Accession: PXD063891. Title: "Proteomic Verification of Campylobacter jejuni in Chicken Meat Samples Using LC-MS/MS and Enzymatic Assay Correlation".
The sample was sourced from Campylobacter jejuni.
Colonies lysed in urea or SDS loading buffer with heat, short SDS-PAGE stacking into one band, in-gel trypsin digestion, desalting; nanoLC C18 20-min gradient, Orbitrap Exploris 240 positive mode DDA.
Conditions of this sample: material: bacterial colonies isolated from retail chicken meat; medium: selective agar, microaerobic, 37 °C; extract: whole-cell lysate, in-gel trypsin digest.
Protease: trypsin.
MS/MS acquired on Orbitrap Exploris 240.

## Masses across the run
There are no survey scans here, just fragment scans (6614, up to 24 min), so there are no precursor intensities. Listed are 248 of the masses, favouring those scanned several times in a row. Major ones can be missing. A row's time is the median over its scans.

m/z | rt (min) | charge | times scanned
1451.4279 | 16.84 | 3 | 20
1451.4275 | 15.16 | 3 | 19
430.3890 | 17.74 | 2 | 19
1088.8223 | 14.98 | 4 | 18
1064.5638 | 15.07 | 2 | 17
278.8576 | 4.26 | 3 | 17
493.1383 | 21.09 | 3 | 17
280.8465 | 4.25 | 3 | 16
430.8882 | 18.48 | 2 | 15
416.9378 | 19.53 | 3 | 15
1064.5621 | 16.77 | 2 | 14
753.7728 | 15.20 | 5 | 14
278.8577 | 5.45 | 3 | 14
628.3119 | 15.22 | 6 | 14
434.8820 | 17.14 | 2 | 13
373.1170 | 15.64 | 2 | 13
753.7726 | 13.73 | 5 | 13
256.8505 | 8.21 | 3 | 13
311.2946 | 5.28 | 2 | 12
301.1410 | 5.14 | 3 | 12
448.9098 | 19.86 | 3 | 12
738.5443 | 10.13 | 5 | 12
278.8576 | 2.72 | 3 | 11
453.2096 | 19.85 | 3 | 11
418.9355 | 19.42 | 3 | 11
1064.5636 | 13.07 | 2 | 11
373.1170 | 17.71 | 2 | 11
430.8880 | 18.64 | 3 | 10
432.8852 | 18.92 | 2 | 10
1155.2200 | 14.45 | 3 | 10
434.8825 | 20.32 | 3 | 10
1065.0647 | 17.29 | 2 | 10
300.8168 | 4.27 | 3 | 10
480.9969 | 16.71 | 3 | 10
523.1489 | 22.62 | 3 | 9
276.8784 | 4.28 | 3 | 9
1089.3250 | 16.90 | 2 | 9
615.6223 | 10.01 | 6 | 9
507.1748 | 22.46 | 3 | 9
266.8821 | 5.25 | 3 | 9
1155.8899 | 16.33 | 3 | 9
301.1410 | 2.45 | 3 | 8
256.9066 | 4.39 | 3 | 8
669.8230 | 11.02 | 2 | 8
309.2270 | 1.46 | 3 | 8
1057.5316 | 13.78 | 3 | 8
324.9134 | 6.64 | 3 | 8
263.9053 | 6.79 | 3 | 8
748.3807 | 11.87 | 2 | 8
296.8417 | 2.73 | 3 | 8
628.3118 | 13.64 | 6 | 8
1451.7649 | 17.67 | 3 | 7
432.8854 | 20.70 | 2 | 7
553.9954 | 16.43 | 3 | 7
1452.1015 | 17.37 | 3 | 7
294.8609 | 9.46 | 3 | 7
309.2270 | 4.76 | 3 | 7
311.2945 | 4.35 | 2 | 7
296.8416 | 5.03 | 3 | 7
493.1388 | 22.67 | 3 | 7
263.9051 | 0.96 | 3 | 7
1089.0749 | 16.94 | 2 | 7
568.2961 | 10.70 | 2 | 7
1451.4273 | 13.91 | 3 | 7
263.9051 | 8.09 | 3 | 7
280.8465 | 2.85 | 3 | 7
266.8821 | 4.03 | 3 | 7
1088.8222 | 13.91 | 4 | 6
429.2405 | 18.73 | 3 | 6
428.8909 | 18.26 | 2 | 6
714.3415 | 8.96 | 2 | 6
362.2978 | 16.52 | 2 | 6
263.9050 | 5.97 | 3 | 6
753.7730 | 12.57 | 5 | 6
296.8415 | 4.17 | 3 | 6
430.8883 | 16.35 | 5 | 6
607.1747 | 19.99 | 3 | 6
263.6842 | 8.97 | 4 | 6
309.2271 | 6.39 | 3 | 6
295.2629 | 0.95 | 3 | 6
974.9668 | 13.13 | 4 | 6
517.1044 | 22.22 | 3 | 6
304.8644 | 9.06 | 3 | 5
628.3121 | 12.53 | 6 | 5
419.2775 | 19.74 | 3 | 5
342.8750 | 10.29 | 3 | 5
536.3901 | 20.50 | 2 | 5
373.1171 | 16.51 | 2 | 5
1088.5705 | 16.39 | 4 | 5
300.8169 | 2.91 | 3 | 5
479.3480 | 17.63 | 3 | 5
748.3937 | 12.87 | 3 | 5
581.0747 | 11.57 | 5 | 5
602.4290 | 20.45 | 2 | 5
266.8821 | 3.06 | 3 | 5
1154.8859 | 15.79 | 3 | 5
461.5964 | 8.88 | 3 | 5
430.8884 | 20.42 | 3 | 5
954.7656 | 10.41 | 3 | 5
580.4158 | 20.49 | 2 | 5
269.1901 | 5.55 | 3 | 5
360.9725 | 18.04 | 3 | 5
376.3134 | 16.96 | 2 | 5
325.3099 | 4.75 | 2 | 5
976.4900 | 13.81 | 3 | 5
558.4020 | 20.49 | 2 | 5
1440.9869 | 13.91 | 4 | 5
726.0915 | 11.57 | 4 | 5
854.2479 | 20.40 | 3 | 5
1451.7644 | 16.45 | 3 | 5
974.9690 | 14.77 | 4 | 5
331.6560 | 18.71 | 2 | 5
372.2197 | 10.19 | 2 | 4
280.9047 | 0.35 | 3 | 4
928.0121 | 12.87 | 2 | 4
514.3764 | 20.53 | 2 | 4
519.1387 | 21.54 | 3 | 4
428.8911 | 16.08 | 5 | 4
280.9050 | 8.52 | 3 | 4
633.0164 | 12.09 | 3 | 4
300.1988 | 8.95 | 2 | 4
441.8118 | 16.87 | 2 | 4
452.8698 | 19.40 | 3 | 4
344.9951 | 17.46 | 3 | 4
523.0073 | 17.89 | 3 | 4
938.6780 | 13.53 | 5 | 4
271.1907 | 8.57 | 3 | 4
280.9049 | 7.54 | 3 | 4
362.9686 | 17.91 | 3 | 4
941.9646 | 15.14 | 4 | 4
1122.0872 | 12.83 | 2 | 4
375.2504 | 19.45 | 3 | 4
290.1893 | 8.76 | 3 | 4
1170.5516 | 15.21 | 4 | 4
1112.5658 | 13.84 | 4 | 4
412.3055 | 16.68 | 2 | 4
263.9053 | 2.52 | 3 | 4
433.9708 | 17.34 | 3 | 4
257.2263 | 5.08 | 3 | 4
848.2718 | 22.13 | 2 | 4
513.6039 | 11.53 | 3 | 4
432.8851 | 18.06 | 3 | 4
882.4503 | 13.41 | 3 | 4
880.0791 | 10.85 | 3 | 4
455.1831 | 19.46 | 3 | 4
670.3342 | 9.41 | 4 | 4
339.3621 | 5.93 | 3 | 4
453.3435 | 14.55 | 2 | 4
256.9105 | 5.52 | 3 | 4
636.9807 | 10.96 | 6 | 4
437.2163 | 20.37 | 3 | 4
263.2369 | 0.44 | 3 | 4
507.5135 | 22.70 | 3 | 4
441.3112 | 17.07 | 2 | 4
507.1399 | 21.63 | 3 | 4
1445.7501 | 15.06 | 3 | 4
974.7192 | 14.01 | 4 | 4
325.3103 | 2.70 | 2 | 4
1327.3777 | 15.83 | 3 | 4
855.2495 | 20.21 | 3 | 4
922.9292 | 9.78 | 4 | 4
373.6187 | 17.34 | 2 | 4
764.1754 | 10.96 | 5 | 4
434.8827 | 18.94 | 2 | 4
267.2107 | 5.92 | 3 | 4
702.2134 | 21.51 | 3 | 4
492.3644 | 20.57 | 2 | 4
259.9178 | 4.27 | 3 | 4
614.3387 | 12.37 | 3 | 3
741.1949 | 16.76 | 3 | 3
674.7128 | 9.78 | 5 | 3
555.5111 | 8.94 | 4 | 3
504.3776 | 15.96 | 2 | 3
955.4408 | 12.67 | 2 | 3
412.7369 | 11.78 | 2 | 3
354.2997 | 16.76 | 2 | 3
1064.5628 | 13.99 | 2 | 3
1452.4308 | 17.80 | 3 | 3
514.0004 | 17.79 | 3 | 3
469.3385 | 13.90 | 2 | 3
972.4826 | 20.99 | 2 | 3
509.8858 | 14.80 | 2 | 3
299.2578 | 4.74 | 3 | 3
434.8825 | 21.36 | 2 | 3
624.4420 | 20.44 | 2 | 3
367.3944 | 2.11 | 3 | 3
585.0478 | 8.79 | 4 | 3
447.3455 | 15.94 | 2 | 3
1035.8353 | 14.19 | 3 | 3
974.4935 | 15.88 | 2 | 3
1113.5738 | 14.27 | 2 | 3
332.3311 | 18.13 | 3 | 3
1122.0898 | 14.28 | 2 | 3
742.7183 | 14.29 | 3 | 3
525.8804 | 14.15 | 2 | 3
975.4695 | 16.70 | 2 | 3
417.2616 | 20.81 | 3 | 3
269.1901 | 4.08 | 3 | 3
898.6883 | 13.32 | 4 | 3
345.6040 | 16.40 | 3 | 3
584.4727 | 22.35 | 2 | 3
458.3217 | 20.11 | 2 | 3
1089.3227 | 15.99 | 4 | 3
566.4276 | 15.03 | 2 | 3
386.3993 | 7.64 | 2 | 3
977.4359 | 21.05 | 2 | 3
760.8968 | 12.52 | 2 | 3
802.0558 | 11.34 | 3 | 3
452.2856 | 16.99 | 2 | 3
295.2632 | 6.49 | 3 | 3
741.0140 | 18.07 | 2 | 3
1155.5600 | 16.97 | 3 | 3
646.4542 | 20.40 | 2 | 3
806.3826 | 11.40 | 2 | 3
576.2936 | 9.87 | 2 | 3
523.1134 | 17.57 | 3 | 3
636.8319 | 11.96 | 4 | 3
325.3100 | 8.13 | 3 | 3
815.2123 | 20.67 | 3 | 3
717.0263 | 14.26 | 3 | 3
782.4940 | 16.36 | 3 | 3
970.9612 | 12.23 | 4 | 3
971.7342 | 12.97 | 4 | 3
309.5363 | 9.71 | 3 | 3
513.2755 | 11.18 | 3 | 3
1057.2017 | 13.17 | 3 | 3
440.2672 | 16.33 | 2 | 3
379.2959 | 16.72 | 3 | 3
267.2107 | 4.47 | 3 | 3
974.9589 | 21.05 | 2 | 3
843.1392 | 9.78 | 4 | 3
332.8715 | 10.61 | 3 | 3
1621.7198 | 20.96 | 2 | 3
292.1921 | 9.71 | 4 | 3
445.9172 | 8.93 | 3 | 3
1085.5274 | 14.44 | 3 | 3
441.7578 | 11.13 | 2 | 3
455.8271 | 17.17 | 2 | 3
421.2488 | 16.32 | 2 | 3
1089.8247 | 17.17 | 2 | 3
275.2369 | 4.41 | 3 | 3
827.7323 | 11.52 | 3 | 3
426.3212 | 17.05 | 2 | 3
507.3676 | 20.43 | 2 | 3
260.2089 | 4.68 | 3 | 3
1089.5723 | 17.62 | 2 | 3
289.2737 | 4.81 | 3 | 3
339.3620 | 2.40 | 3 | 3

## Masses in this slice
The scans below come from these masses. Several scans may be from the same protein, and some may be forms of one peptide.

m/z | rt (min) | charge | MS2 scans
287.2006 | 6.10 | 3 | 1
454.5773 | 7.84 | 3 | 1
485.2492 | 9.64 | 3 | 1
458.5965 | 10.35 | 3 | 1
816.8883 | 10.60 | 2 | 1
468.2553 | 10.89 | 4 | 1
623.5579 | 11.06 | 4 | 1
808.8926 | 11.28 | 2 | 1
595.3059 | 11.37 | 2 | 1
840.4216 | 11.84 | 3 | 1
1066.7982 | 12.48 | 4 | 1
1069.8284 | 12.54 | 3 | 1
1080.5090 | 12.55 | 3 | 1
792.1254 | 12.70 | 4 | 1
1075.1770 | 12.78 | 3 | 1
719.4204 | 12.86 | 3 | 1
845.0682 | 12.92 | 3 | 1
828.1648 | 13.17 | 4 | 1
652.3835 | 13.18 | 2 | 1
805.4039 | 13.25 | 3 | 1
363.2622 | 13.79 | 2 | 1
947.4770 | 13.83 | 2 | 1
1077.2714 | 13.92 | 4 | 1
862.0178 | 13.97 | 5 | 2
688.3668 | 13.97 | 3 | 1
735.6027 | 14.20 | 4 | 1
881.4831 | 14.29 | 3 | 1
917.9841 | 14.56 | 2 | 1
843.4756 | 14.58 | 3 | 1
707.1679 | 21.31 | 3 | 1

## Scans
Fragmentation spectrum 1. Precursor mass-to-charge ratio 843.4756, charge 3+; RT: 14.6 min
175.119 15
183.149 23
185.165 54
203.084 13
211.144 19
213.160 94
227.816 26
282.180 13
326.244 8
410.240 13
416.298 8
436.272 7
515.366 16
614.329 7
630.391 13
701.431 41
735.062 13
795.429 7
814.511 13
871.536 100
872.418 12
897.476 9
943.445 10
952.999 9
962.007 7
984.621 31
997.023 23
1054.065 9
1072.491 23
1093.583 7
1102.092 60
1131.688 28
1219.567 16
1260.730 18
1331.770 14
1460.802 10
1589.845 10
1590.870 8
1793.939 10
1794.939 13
Peak annotations: y1 (175.119), y3 (416.298), y4 (515.366), y5 (630.391), y6 (701.431), y7 (814.511), y8 (871.536), y8 2+ (436.272), y9 (984.621), y10 (1131.688), y11 (1260.730), y12 (1331.770), y13 (1460.802), y14 (1589.845), y14 2+ (795.429), y16 (1793.939), y16 2+ (897.476), y18 2+ (997.023), y20 2+ (1102.092), y20 3+ (735.062), b2 (213.160), b3 (326.244), y17-NH3 2+ (952.999), y20-NH3 2+ (1093.583), a2 (185.165), IP-CO internal (183.149), IP internal (211.144), PLA internal (282.180), PLAQ internal (410.240), PLAQGF internal (614.329), y16 M+1 (1794.939)
Assignment: VLIPLAQGFEEAEFIGIADVLKR
Estimated confidence: confident, 99%
Source protein: DJ-1 family protein (AA929_06815, A0A5T1SI57)

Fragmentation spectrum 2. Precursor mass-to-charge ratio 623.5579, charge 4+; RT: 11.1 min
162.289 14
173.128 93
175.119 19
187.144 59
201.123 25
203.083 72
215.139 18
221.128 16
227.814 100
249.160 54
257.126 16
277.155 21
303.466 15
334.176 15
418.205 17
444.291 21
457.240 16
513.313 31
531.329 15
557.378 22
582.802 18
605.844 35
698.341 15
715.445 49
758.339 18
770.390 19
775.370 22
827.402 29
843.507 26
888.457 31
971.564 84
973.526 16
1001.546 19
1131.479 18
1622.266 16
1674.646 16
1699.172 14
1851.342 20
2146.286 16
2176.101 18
Peak annotations: y1 (175.119), y4 (418.205), y7 (775.370), y8 (888.457), y9 (1001.546), y10 2+ (582.802), y18 3+ (698.341), b2 (201.123), y7-NH3 (758.339), a2 (173.128)
Assignment: SITPHTDFEAEVYILNKDEGGR
Estimated confidence: fairly confident, 90%
Source protein: Elongation factor Tu (tuf, O69303)

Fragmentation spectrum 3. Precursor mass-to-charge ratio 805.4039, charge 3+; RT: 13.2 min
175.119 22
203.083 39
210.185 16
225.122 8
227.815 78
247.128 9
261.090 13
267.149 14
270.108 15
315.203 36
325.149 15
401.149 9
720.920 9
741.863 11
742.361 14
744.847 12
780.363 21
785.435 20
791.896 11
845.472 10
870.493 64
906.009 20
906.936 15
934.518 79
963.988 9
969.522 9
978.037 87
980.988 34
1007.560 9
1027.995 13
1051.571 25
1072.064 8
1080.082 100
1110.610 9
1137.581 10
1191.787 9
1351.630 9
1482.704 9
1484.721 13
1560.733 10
Peak annotations: y2 (247.128), b12 (1351.630), b13 2+ (744.847), b14 2+ (780.363), b17 2+ (906.936), b19 2+ (1027.995)
Assignment: NAFIRDDIFGSDHAPVGIEIDI
Estimated confidence: fairly confident, 90%
Source protein: Exodeoxyribonuclease III (xth, A0A5T0PZ17)

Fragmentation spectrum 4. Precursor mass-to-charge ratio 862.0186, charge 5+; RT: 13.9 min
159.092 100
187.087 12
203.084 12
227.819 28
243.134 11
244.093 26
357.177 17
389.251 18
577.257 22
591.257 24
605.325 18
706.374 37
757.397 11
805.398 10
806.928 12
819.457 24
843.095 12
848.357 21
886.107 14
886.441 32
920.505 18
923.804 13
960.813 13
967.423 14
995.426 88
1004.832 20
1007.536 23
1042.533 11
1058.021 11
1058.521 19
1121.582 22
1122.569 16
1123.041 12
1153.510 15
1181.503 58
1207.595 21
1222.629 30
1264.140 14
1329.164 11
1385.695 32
Peak annotations: y3 (389.251), y5 (605.325), y6 (706.374), y7 (819.457), y8 (920.505), y9 (1007.536), y10 (1121.582), y11 (1222.629), y12 (1385.695), y13 2+ (757.397), y14 2+ (806.928), y18 2+ (1058.021), y21 2+ (1207.595), y21 3+ (805.398), y22 2+ (1264.140), y22 3+ (843.095), y23 3+ (886.107), y24 3+ (923.804), y26 3+ (1004.832), y27 3+ (1042.533), b7 (848.357), b8 (995.426), b9 (1181.503), b9 2+ (591.257), a9 (1153.510), LE internal (243.134), DQ internal (244.093), LDQ internal (357.177), immonium W (159.092), y23 3+ M+1 (886.441), y18 2+ M+1 (1058.521)
Assignment: LGYHFDDFWLDQLELGLEHYSDVKYTNSTLTTDITR
Estimated confidence: confident, 99%
Source protein: Fibronectin-binding outer membrane protein CadF (cadF, A0A6F9MWF8)

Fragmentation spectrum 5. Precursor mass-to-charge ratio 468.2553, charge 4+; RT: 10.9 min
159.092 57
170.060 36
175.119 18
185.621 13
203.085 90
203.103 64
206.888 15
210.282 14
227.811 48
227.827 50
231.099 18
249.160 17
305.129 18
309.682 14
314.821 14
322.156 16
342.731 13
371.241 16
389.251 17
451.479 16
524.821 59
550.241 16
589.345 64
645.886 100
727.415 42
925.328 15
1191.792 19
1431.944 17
Peak annotations: y1 (175.119), y3 (389.251), y9 2+ (524.821), y10 2+ (589.345), y11 2+ (645.886), y12 2+ (727.415), b2 (231.099), y3-H2O (371.241), a2 (203.103), immonium W (159.092)
Assignment: TEWYLEGRVPLHTLR
Estimated confidence: confident, 99%
Source protein: Small ribosomal subunit protein uS3 (rpsC, Q9PLX7)

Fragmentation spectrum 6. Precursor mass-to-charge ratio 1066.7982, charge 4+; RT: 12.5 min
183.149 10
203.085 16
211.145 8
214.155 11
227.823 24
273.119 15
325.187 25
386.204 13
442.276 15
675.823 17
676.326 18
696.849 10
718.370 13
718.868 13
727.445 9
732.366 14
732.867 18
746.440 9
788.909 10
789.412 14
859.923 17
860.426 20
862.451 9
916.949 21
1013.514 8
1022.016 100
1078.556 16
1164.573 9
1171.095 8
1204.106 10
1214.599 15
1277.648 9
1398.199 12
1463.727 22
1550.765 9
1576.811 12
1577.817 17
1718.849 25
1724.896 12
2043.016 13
Peak annotations: y6 (746.440), y10 (1164.573), y11 (1277.648), y14 (1550.765), y16 (1718.849), y16 2+ (859.923), y17 2+ (916.949), y19 (2043.016), y19 2+ (1022.016), y20 2+ (1078.556), y22 2+ (1171.095), y23 2+ (1214.599), b13 2+ (675.823), b14 (1463.727), b14 2+ (732.366), b15 (1576.811), b15 2+ (788.909), b16 2+ (862.451), a3 (214.155), LP-CO internal (183.149), LP internal (211.145), SGQ internal (273.119), PIN internal (325.187), KEQ internal (386.204), b13 2+ M+1 (676.326), b14 2+ M+1 (732.867), b15 2+ M+1 (789.412), y16 2+ M+1 (860.426), b15 M+1 (1577.817)
Assignment: AIGPYSAYREANGLLFISGQLPINPASGEIESSDIKEQTK
Estimated confidence: fairly confident, 90%
Source protein: RidA family protein (GSU20_08640, A0A690UXZ3)

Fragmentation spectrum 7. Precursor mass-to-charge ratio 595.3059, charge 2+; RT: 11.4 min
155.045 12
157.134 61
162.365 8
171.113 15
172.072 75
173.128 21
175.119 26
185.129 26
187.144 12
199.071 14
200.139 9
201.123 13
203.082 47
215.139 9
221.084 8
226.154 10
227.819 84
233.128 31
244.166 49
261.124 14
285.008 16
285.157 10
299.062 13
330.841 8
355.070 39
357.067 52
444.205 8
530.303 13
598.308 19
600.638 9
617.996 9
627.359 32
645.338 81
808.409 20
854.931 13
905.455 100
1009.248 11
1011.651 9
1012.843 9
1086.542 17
Peak annotations: y1 (175.119), y5 (645.338), y6 (808.409), y7 (905.455), b2 (172.072), b3 (285.157), b2-NH3 (155.045)
Assignment: GNLPYPLEMR
Estimated confidence: confident, 99%
Source protein: Membrane protein insertase YidC (yidC, A0A698FY10)

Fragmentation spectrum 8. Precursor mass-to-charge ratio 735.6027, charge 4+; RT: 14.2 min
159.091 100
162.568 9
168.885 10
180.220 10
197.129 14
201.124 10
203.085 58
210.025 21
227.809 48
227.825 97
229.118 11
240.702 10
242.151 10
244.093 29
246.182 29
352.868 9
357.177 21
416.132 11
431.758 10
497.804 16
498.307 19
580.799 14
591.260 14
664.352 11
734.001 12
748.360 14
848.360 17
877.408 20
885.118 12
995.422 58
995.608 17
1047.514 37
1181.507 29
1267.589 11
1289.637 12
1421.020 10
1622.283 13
Against scan 4, the neutral mass is about 1366.67 Da lighter. Shared peaks include scan 4's b7, b8, b9 and b9 2+. Moved by the same mass, divided by the ion's charge: scan 4's y22 2+ to 580.799 (y10 2+ here).
Peak annotations: y2 (246.182), y6 (748.360), y7 (877.408), y9 (1047.514), y10 2+ (580.799), y11 (1289.637), b7 (848.360), b8 (995.422), b9 (1181.507), b9 2+ (591.260), LD-CO internal (201.124), LD internal (229.118), QL internal (242.151), DQ internal (244.093), LDQ internal (357.177), immonium W (159.091)
Assignment: LGYHFDDFWLDQLELGLEHYSDVK
Estimated confidence: fairly confident, 90%
Source protein: Fibronectin-binding outer membrane protein CadF (cadF, A0A6F9MWF8)

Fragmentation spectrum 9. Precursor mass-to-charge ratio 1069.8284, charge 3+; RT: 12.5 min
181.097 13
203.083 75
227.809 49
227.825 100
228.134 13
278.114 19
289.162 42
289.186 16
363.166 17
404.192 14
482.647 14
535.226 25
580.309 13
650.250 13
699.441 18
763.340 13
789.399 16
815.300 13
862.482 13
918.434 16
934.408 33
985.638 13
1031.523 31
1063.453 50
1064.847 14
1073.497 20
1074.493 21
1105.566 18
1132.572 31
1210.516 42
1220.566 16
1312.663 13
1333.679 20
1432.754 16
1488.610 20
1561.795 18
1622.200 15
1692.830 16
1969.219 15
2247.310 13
Peak annotations: y2 (289.162), y3 (404.192), y4 (535.226), y5 (650.250), y6 (763.340), y8 (934.408), y9 (1063.453), y10 (1210.516), b7 (789.399), b8 (918.434), b9 (1031.523), b10 (1132.572), b12-H2O (1312.663)
Assignment: ADNNVKFEITPTLNYNYFEGNLDMDNR
Estimated confidence: fairly confident, 90%
Source protein: Fibronectin-binding outer membrane protein CadF (cadF, A0A6F9MWF8)

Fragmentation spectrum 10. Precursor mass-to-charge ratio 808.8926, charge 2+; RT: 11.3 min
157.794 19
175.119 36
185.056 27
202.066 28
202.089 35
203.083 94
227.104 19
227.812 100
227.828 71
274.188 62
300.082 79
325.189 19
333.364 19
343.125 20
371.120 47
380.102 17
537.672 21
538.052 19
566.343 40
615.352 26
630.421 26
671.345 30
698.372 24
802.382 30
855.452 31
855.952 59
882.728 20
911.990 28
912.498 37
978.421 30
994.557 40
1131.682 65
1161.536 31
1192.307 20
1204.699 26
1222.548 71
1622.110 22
Peak annotations: y1 (175.119), y2 (274.188), y6 (671.345), y7 (802.382), y10 (1161.536)
Assignment: LADGVEMVMPGENVR
Estimated confidence: fairly confident, 90%
Source protein: Elongation factor Tu (tuf, O69303)

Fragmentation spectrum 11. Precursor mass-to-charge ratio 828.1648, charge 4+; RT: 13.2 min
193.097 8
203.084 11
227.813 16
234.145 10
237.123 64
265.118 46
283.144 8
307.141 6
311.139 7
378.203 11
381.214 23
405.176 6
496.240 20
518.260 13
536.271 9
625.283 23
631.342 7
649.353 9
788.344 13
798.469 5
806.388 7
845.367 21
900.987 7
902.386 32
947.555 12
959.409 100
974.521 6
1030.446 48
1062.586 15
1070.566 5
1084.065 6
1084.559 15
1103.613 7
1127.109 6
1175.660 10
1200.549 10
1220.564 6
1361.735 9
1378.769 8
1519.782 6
Peak annotations: y2 (234.145), y3 (381.214), y4 (496.240), y5 (625.283), y6 (788.344), y7 (845.367), y8 (902.386), y9 (959.409), y10 (1030.446), y12 (1200.549), b2 (265.118), b3 (378.203), b5 (536.271), b6 (649.353), b9 (947.555), b10 (1062.586), b11 (1175.660), b13 (1361.735), b19 2+ (1084.065), b5-H2O (518.260), b6-H2O (631.342), a2 (237.123), FY-CO internal (283.144), FY internal (311.139), b19 2+ M+1 (1084.559)
Assignment: TYLSAIKGIDLGEKFYFYGLAGGGYEDFSK
Estimated confidence: confident, 99%
Source protein: Fibronectin-binding outer membrane protein CadF (cadF, A0A6F9MWF8)

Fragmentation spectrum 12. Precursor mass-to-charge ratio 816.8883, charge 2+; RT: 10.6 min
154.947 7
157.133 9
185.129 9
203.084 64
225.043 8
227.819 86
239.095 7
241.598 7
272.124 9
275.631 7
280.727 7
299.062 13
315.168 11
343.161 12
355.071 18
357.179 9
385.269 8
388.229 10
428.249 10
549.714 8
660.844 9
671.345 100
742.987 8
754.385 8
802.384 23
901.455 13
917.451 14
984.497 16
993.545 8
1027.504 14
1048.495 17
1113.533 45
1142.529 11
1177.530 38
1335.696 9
Compared with scan 10, this peptide measures about 15.99 Da heavier. Shared peaks include scan 10's y6 and y7. Moved by the same mass: that scan's y10 to 1177.530.
Peak annotations: y3 (388.229), y6 (671.345), y7 (802.384), y8 (901.455), y9 (1048.495), y10 (1177.530), b2 (185.129), b4 (357.179), y9-CH4SO (984.497), y10-CH4SO (1113.533), a2 (157.133), DGV internal (272.124), ENV internal (343.161)
Assignment: LADGVEM[Oxidation]VMPGENVR
Estimated confidence: confident, 98%
Source protein: Elongation factor Tu (tuf, O69303)

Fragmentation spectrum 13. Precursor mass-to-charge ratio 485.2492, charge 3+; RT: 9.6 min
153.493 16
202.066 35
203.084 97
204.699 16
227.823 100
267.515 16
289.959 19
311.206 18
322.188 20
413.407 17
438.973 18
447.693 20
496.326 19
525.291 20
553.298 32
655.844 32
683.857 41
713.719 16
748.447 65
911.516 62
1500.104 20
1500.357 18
Peak annotations: y2 (322.188), y7 (748.447), y8 (911.516), y10 2+ (553.298), y13 2+ (683.857)
Assignment: SGGFGHYGAGLKFR
Estimated confidence: fairly confident, 90%
Source protein: Fibronectin-binding outer membrane protein CadF (cadF, A0A6F9MWF8)

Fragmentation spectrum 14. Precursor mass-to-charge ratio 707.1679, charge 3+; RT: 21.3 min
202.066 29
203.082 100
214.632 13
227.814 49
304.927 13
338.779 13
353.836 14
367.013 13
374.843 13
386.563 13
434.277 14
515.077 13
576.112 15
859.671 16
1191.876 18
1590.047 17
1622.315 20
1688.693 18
Peak annotations: none made
Assignment: none found

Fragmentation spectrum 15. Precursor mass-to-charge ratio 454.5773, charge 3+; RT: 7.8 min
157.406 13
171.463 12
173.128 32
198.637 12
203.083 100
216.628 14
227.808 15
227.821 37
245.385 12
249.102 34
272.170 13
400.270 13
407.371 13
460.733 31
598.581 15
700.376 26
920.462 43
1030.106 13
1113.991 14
Peak annotations: y2 (272.170), y3 (400.270), y6 (700.376), y8 (920.462), y8 2+ (460.733)
Assignment: IQTVGYGQDKPR
Estimated confidence: fairly confident, 90%
Source protein: Fibronectin-binding outer membrane protein CadF (cadF, A0A6F9MWF8)

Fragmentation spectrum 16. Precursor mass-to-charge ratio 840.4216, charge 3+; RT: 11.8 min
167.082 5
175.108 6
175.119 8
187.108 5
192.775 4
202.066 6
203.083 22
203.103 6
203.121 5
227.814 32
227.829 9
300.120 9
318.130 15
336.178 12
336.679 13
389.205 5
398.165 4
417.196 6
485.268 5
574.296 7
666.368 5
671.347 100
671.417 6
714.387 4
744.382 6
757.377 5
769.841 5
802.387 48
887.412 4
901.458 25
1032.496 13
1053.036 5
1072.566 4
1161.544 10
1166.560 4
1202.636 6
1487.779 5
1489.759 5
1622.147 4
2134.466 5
Compared with scan 10, this peptide measures about 902.47 Da heavier. The peaks in common include that scan's y1, y6, y7 and y10.
Peak annotations: y1 (175.119), y5 (574.296), y6 (671.347), y6 2+ (336.178), y7 (802.387), y8 (901.458), y9 (1032.496), y10 (1161.544), b2 (203.103), b3 (318.130), b4 (417.196), b12 (1202.636), b15 (1487.779), b15 2+ (744.382), b3-H2O (300.120), b8-H2O (757.377), a2 (175.108), a4 (389.205), PGEN internal (398.165)
Assignment: TTDVTGSIKLADGVEMVMPGENVR
Estimated confidence: fairly confident, 90%
Source protein: Elongation factor Tu (tuf, O69303)

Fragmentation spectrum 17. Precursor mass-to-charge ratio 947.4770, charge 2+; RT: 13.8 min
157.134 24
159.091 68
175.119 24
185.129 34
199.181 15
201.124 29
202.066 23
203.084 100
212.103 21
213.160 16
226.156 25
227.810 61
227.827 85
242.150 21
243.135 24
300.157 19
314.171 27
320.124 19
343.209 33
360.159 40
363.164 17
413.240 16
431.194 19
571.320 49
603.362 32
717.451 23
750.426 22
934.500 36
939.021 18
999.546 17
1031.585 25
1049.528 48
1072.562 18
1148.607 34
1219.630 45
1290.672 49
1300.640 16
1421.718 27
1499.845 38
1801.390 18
Peak annotations: y1 (175.119), y5 (571.320), y8 (934.500), y9 (1049.528), y10 (1148.607), y11 (1219.630), y12 (1290.672), y13 (1421.718), b3 (360.159), AAV internal (242.150), TPT internal (300.157), DLMA internal (431.194)
Assignment: IMDLMAAVDSYIPTPTR
Estimated confidence: confident, 99%
Source protein: Elongation factor Tu (tuf, O69303)

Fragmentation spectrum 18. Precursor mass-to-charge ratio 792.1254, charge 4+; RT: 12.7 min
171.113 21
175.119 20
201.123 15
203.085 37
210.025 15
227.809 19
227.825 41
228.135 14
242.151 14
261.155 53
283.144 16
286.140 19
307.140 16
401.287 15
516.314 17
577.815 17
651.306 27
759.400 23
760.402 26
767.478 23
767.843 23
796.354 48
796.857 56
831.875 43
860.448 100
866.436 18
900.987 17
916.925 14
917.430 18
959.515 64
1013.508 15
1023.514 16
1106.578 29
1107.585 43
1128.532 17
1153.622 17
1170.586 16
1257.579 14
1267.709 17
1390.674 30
Peak annotations: y2 (261.155), y6 (651.306), y8 (866.436), y9 (1013.508), y10 (1128.532), y11 (1257.579), y14 2+ (767.843), y15 2+ (796.354), y16 2+ (831.875), y18 2+ (916.925), b2 (171.113), b3 (286.140), b8 (860.448), b9 (1023.514), b10 (1170.586), b12 (1390.674), GLA internal (242.151), y15 2+ M+1 (796.857), y18 2+ M+1 (917.430)
Assignment: GIDLGEKFYFYGLAGGGYEDFSKGAFDNK
Estimated confidence: confident, 99%
Source protein: Fibronectin-binding outer membrane protein CadF (cadF, A0A6F9MWF8)

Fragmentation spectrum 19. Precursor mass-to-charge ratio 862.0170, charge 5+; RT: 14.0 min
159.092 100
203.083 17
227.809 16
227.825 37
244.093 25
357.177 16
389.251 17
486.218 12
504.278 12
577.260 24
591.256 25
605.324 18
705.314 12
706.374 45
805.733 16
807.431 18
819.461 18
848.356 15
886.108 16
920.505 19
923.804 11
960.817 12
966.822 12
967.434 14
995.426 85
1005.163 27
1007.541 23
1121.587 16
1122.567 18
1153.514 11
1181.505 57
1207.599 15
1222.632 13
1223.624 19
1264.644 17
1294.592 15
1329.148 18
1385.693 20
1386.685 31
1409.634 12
Same precursor as scan 4 and at about the same time. The peaks in common include that scan's y8, y9, y10, y11, y12, y21 2+, y23 3+ and y24 3+.
Peak annotations: y3 (389.251), y4 (504.278), y5 (605.324), y6 (706.374), y7 (819.461), y8 (920.505), y9 (1007.541), y10 (1121.587), y11 (1222.632), y12 (1385.693), y21 2+ (1207.599), y23 3+ (886.108), y24 3+ (923.804), b7 (848.356), b8 (995.426), b9 (1181.505), b9 2+ (591.256), b10 (1294.592), b11 2+ (705.314), a8 (967.434), a9 (1153.514), DQ internal (244.093), LDQ internal (357.177), DQLE internal (486.218), immonium W (159.092), y12 M+1 (1386.685)
Assignment: LGYHFDDFWLDQLELGLEHYSDVKYTNSTLTTDITR
Estimated confidence: confident, 99%
Source protein: Fibronectin-binding outer membrane protein CadF (cadF, A0A6F9MWF8)

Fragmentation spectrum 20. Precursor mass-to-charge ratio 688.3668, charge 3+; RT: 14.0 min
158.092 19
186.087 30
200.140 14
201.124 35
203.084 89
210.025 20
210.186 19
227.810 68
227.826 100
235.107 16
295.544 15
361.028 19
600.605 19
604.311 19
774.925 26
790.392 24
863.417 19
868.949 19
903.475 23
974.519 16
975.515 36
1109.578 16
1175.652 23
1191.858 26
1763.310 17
Peak annotations: y7 (790.392), y8 (903.475), y9 (974.519), b2 (186.087), b6 (604.311), b8 (863.417), y2-H2O (200.140), y2-NH3 (201.124), a2 (158.092)
Assignment: NAAYLAMQILALNDETLAK
Estimated confidence: fairly confident, 90%
Source protein: 5-(Carboxyamino)imidazole ribonucleotide mutase (purE, A0AAW5EL22)

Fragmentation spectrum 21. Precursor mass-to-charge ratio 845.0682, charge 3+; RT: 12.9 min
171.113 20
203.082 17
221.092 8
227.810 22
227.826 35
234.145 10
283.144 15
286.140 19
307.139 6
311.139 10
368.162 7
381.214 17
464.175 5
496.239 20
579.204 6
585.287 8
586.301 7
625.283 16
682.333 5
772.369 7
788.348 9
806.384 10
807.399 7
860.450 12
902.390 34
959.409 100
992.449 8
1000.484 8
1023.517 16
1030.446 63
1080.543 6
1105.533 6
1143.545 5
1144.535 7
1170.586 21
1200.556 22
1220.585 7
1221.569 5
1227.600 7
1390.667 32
Compared with scan 18, this peptide measures about 632.29 Da lighter. Shared peaks include that scan's b2, b3, b8, b9, b10 and b12. Moved by the same mass: scan 18's y8 to 234.145 (y2 here), y9 to 381.214 (y3 here), y10 to 496.239 (y4 here), y11 to 625.283 (y5 here).
Peak annotations: y2 (234.145), y3 (381.214), y4 (496.239), y5 (625.283), y6 (788.348), y8 (902.390), y9 (959.409), y10 (1030.446), y11 (1143.545), y12 (1200.556), b2 (171.113), b3 (286.140), b6 (585.287), b8 (860.450), b9 (1023.517), b10 (1170.586), b12 (1390.667), b15-H2O 2+ (807.399), YG internal (221.092), FY-CO internal (283.144), FY internal (311.139), FYG internal (368.162), KFYF internal (586.301)
Assignment: GIDLGEKFYFYGLAGGGYEDFSK
Estimated confidence: confident, 99%
Source protein: Fibronectin-binding outer membrane protein CadF (cadF, A0A6F9MWF8)

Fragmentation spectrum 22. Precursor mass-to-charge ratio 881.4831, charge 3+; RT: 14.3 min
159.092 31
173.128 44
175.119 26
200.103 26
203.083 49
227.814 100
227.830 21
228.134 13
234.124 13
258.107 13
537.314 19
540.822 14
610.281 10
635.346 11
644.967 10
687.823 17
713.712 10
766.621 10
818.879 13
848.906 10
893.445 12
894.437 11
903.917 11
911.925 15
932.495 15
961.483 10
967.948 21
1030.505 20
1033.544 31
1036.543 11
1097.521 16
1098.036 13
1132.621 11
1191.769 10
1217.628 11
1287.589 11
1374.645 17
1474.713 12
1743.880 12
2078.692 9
Peak annotations: y1 (175.119), y8 (932.495), y9 (1033.544), y10 (1132.621), b10 2+ (540.822)
Assignment: LVNQDKVLGLIGEMVTANTLQVMR
Estimated confidence: tentative, 60%
Source protein: ABC transporter substrate-binding protein (F2N06_00035, A0A698FTB3), if the peptide is right

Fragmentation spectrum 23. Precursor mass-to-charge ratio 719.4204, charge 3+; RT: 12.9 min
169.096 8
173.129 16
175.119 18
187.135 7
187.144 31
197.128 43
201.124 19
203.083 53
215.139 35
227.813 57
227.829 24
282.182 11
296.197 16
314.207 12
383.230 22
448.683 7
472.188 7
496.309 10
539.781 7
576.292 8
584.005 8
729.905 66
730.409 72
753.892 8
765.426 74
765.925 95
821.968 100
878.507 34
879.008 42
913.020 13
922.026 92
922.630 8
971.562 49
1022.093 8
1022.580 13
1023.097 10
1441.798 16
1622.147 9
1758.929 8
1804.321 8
Peak annotations: y1 (175.119), y9 2+ (539.781), y13 2+ (729.905), y14 2+ (765.426), y15 2+ (821.968), y16 2+ (878.507), y17 2+ (922.026), y18 2+ (971.562), y19 2+ (1022.093), b2 (215.139), b3 (314.207), y17-H2O 2+ (913.020), b2-H2O (197.128), b3-H2O (296.197), b4-H2O (383.230), b5-H2O (496.309), a2 (187.144), AP internal (169.096), TV-CO internal (173.129), TV internal (201.124), IAP internal (282.182), y13 2+ M+1 (730.409), y14 2+ M+1 (765.925), y16 2+ M+1 (879.008)
Assignment: ITVSLIAPVALEEGTRFAIR
Estimated confidence: fairly confident, 90%
Source protein: Elongation factor Tu (tuf, O69303)

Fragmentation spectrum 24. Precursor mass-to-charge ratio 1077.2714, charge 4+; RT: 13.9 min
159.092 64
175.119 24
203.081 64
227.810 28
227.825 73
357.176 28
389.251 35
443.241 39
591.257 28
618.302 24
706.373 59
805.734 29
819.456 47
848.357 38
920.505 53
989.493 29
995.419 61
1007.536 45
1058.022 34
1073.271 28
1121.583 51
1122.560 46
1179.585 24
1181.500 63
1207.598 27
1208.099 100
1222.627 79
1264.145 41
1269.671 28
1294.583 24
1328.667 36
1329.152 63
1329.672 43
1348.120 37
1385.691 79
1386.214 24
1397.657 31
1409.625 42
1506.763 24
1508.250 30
The same neutral mass as scan 4, at another charge and at about the same time. The peaks in common include that scan's y8, y9, y10, y11, y12, y18 2+, y21 2+ and y22 2+.
Peak annotations: y1 (175.119), y3 (389.251), y6 (706.373), y7 (819.456), y8 (920.505), y9 (1007.536), y10 (1121.583), y11 (1222.627), y12 (1385.691), y17 2+ (989.493), y18 2+ (1058.022), y21 2+ (1207.598), y22 2+ (1264.145), y23 2+ (1328.667), y26 2+ (1506.763), b5 (618.302), b7 (848.357), b8 (995.419), b9 (1181.500), b9 2+ (591.257), b10 (1294.583), b11 (1409.625), LDQ internal (357.176), immonium W (159.092)
Assignment: LGYHFDDFWLDQLELGLEHYSDVKYTNSTLTTDITR
Estimated confidence: confident, 99%
Source protein: Fibronectin-binding outer membrane protein CadF (cadF, A0A6F9MWF8)

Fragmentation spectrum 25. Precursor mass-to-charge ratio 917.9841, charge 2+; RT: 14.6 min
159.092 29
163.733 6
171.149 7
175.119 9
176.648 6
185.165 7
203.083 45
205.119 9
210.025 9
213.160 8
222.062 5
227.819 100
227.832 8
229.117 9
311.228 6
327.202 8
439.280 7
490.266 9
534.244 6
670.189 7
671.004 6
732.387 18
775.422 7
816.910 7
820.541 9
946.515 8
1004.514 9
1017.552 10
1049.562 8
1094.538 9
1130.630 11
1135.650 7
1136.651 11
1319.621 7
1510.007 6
Peak annotations: y2 (205.119), b2 (213.160), b3 (327.202), b4 (490.266), b6 (732.387), b9 (1004.514), a2 (185.165), immonium W (159.092)
Assignment: VLNYIEQSGVLWEVVS
Estimated confidence: fairly confident, 90%
Source protein: Methionine ABC transporter ATP-binding protein (FH034_10245, A0A5C4YD40)

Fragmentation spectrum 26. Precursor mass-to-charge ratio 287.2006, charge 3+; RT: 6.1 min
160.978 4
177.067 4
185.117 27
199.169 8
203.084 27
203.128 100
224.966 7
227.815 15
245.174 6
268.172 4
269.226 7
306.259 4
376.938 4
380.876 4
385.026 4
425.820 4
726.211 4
Peak annotations: none made
Assignment: not identified

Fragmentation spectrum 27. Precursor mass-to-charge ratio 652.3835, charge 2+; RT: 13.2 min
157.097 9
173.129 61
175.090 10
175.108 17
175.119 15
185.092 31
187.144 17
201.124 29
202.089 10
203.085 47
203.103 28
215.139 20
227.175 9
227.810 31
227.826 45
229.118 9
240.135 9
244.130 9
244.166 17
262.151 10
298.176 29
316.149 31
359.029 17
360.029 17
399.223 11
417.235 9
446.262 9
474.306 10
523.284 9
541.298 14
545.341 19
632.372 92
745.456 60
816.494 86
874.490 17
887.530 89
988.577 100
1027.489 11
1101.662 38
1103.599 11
Peak annotations: y1 (175.119), y2 (262.151), y4 (474.306), y5 (545.341), y6 (632.372), y7 (745.456), y8 (816.494), y9 (887.530), y10 (988.577), y11 (1101.662), b2 (203.103), b4 (417.235), b2-H2O (185.092), b3-H2O (298.176), b4-H2O (399.223), b6-H2O (541.298), a2 (175.108), IS-CO internal (173.129), TL-CO internal (187.144), IS internal (201.124), TL internal (215.139), TAA internal (244.130)
Assignment: TTLTAAISAVLSR
Estimated confidence: confident, 99%
Source protein: Elongation factor Tu (tuf, O69303)

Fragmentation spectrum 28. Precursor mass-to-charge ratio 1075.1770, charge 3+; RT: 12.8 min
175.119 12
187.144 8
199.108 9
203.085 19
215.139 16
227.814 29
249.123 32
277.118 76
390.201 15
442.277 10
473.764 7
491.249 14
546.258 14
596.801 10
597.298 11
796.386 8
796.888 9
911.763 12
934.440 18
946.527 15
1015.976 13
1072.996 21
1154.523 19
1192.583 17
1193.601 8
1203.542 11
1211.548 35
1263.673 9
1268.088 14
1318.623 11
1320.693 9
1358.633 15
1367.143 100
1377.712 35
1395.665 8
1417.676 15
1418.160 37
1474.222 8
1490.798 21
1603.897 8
Peak annotations: y1 (175.119), y4 (442.277), y8 (946.527), y8 2+ (473.764), y10 (1192.583), y10 2+ (596.801), y14 2+ (796.386), y16 2+ (934.440), y17 2+ (1015.976), y18 2+ (1072.996), y19 2+ (1154.523), y20 2+ (1211.548), y21 2+ (1268.088), y22 2+ (1318.623), y23 2+ (1367.143), y24 2+ (1417.676), y25 2+ (1474.222), b2 (277.118), b3 (390.201), b4 (491.249), y23-NH3 2+ (1358.633), a2 (249.123), IT-CO internal (187.144), TP internal (199.108), IT internal (215.139), y10 2+ M+1 (597.298), y14 2+ M+1 (796.888)
Assignment: FEITPTLNYNYFEGNLDMDNRYAPGIR
Estimated confidence: confident, 99%
Source protein: Fibronectin-binding outer membrane protein CadF (cadF, A0A6F9MWF8)

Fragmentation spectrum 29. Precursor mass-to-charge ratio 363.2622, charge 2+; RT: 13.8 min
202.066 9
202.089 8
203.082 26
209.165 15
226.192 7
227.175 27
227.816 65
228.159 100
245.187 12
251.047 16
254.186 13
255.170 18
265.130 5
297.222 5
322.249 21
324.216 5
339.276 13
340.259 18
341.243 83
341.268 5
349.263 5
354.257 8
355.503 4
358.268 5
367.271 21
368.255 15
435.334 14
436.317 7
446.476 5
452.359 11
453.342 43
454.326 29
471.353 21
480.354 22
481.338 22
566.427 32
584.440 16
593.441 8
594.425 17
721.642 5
Peak annotations: none made
Assignment: unknown

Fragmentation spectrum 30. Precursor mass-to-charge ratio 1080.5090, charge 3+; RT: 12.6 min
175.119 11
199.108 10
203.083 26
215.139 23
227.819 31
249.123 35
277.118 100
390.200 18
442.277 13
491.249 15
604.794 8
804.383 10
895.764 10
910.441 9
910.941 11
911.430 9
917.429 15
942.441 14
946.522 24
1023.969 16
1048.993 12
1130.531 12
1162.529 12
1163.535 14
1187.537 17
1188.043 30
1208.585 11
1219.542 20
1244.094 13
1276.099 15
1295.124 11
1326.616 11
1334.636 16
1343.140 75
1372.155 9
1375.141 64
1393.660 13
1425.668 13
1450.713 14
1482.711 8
Against scan 28, the neutral mass is about 16.00 Da heavier. Recurring here: that scan's b2, b3, b4, y1, y4 and y8. Moved by the same mass, divided by the ion's charge: scan 28's y10 to 1208.585, y10 2+ to 604.794, y14 2+ to 804.383, y16 2+ to 942.441, y17 2+ to 1023.969.
Peak annotations: y1 (175.119), y4 (442.277), y8 (946.522), y10 (1208.585), y10 2+ (604.794), y14 2+ (804.383), y16 2+ (942.441), y17 2+ (1023.969), y19 2+ (1162.529), y20 2+ (1219.542), y21 2+ (1276.099), y22 2+ (1326.616), y23 2+ (1375.141), y24 2+ (1425.668), b2 (277.118), b3 (390.200), b4 (491.249), y16-CH4SO 2+ (910.441), y19-CH4SO 2+ (1130.531), y21-CH4SO 2+ (1244.094), y23-CH4SO 2+ (1343.140), y24-CH4SO 2+ (1393.660), a2 (249.123), TP internal (199.108), IT internal (215.139), y16-CH4SO 2+ M+1 (910.941)
Assignment: FEITPTLNYNYFEGNLDM[Oxidation]DNRYAPGIR
Estimated confidence: confident, 99%
Source protein: Fibronectin-binding outer membrane protein CadF (cadF, A0A6F9MWF8)

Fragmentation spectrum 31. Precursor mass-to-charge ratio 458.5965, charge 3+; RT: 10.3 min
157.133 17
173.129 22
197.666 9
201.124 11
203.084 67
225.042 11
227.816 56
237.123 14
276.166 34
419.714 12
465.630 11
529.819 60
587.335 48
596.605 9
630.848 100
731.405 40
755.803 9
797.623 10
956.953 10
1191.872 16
Peak annotations: y2 (276.166), y9 2+ (529.819), y10 2+ (587.335), y11 2+ (630.848), b2 (201.124), a2 (173.129)
Assignment: LSDSLALRLETR
Estimated confidence: fairly confident, 90%
Source protein: Fibronectin-binding outer membrane protein CadF (cadF, A0A6F9MWF8)

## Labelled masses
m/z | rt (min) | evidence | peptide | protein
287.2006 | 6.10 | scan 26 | not assigned | -
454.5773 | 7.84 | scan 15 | IQTVGYGQDKPR | cadF
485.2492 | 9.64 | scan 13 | SGGFGHYGAGLKFR | cadF
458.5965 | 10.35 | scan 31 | LSDSLALRLETR | cadF
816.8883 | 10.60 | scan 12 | LADGVEM[Oxidation]VMPGENVR | tuf
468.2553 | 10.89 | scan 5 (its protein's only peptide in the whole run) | TEWYLEGRVPLHTLR | rpsC (rests on one peptide)
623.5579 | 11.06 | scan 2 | SITPHTDFEAEVYILNKDEGGR | tuf
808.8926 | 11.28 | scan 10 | LADGVEMVMPGENVR | tuf
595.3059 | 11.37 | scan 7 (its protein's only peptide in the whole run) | GNLPYPLEMR | yidC (rests on one peptide)
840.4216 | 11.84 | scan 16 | TTDVTGSIKLADGVEMVMPGENVR | tuf
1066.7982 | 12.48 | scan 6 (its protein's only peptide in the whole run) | AIGPYSAYREANGLLFISGQLPINPASGEIESSDIKEQTK | RidA family protein (A0A690UXZ3) (rests on one peptide)
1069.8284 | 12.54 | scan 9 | ADNNVKFEITPTLNYNYFEGNLDMDNR | cadF
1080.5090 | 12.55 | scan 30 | FEITPTLNYNYFEGNLDM[Oxidation]DNRYAPGIR | cadF
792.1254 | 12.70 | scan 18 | GIDLGEKFYFYGLAGGGYEDFSKGAFDNK | cadF
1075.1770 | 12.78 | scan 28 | FEITPTLNYNYFEGNLDMDNRYAPGIR | cadF
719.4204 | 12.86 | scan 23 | ITVSLIAPVALEEGTRFAIR | tuf
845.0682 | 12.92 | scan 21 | GIDLGEKFYFYGLAGGGYEDFSK | cadF
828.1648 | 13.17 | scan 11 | TYLSAIKGIDLGEKFYFYGLAGGGYEDFSK | cadF
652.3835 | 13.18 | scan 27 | TTLTAAISAVLSR | tuf
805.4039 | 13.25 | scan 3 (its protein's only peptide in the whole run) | NAFIRDDIFGSDHAPVGIEIDI | xth (rests on one peptide)
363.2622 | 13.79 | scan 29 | not assigned | -
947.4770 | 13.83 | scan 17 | IMDLMAAVDSYIPTPTR | tuf
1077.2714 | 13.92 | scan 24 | LGYHFDDFWLDQLELGLEHYSDVKYTNSTLTTDITR | cadF
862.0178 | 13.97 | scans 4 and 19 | LGYHFDDFWLDQLELGLEHYSDVKYTNSTLTTDITR | cadF
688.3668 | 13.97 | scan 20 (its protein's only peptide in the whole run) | NAAYLAMQILALNDETLAK | purE (rests on one peptide)
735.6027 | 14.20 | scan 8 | LGYHFDDFWLDQLELGLEHYSDVK | cadF
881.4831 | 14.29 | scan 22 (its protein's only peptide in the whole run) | LVNQDKVLGLIGEMVTANTLQVMR (uncertain) | ABC transporter substrate-binding protein (A0A698FTB3), if the peptide is right (rests on one peptide)
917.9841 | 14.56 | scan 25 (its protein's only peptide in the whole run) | VLNYIEQSGVLWEVVS | Methionine ABC transporter ATP-binding protein (A0A5C4YD40) (rests on one peptide)
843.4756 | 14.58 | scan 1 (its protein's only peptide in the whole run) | VLIPLAQGFEEAEFIGIADVLKR | DJ-1 family protein (A0A5T1SI57) (rests on one peptide)
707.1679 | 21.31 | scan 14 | not assigned | -

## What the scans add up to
- Scans 2, 10, 12, 16, 17, 23 and 27: 6 peptides of Elongation factor Tu (tuf, O69303). These scans cover residues 26-38, 194-210, 303-324 and 340-383 of its 399 residues.
- Scans 4, 8, 9, 11, 13, 15, 18, 19, 21, 24, 28, 30 and 31: 10 peptides of Fibronectin-binding outer membrane protein CadF (cadF, A0A6F9MWF8). These scans cover residues 17-147 and 293-304 of its 326 residues.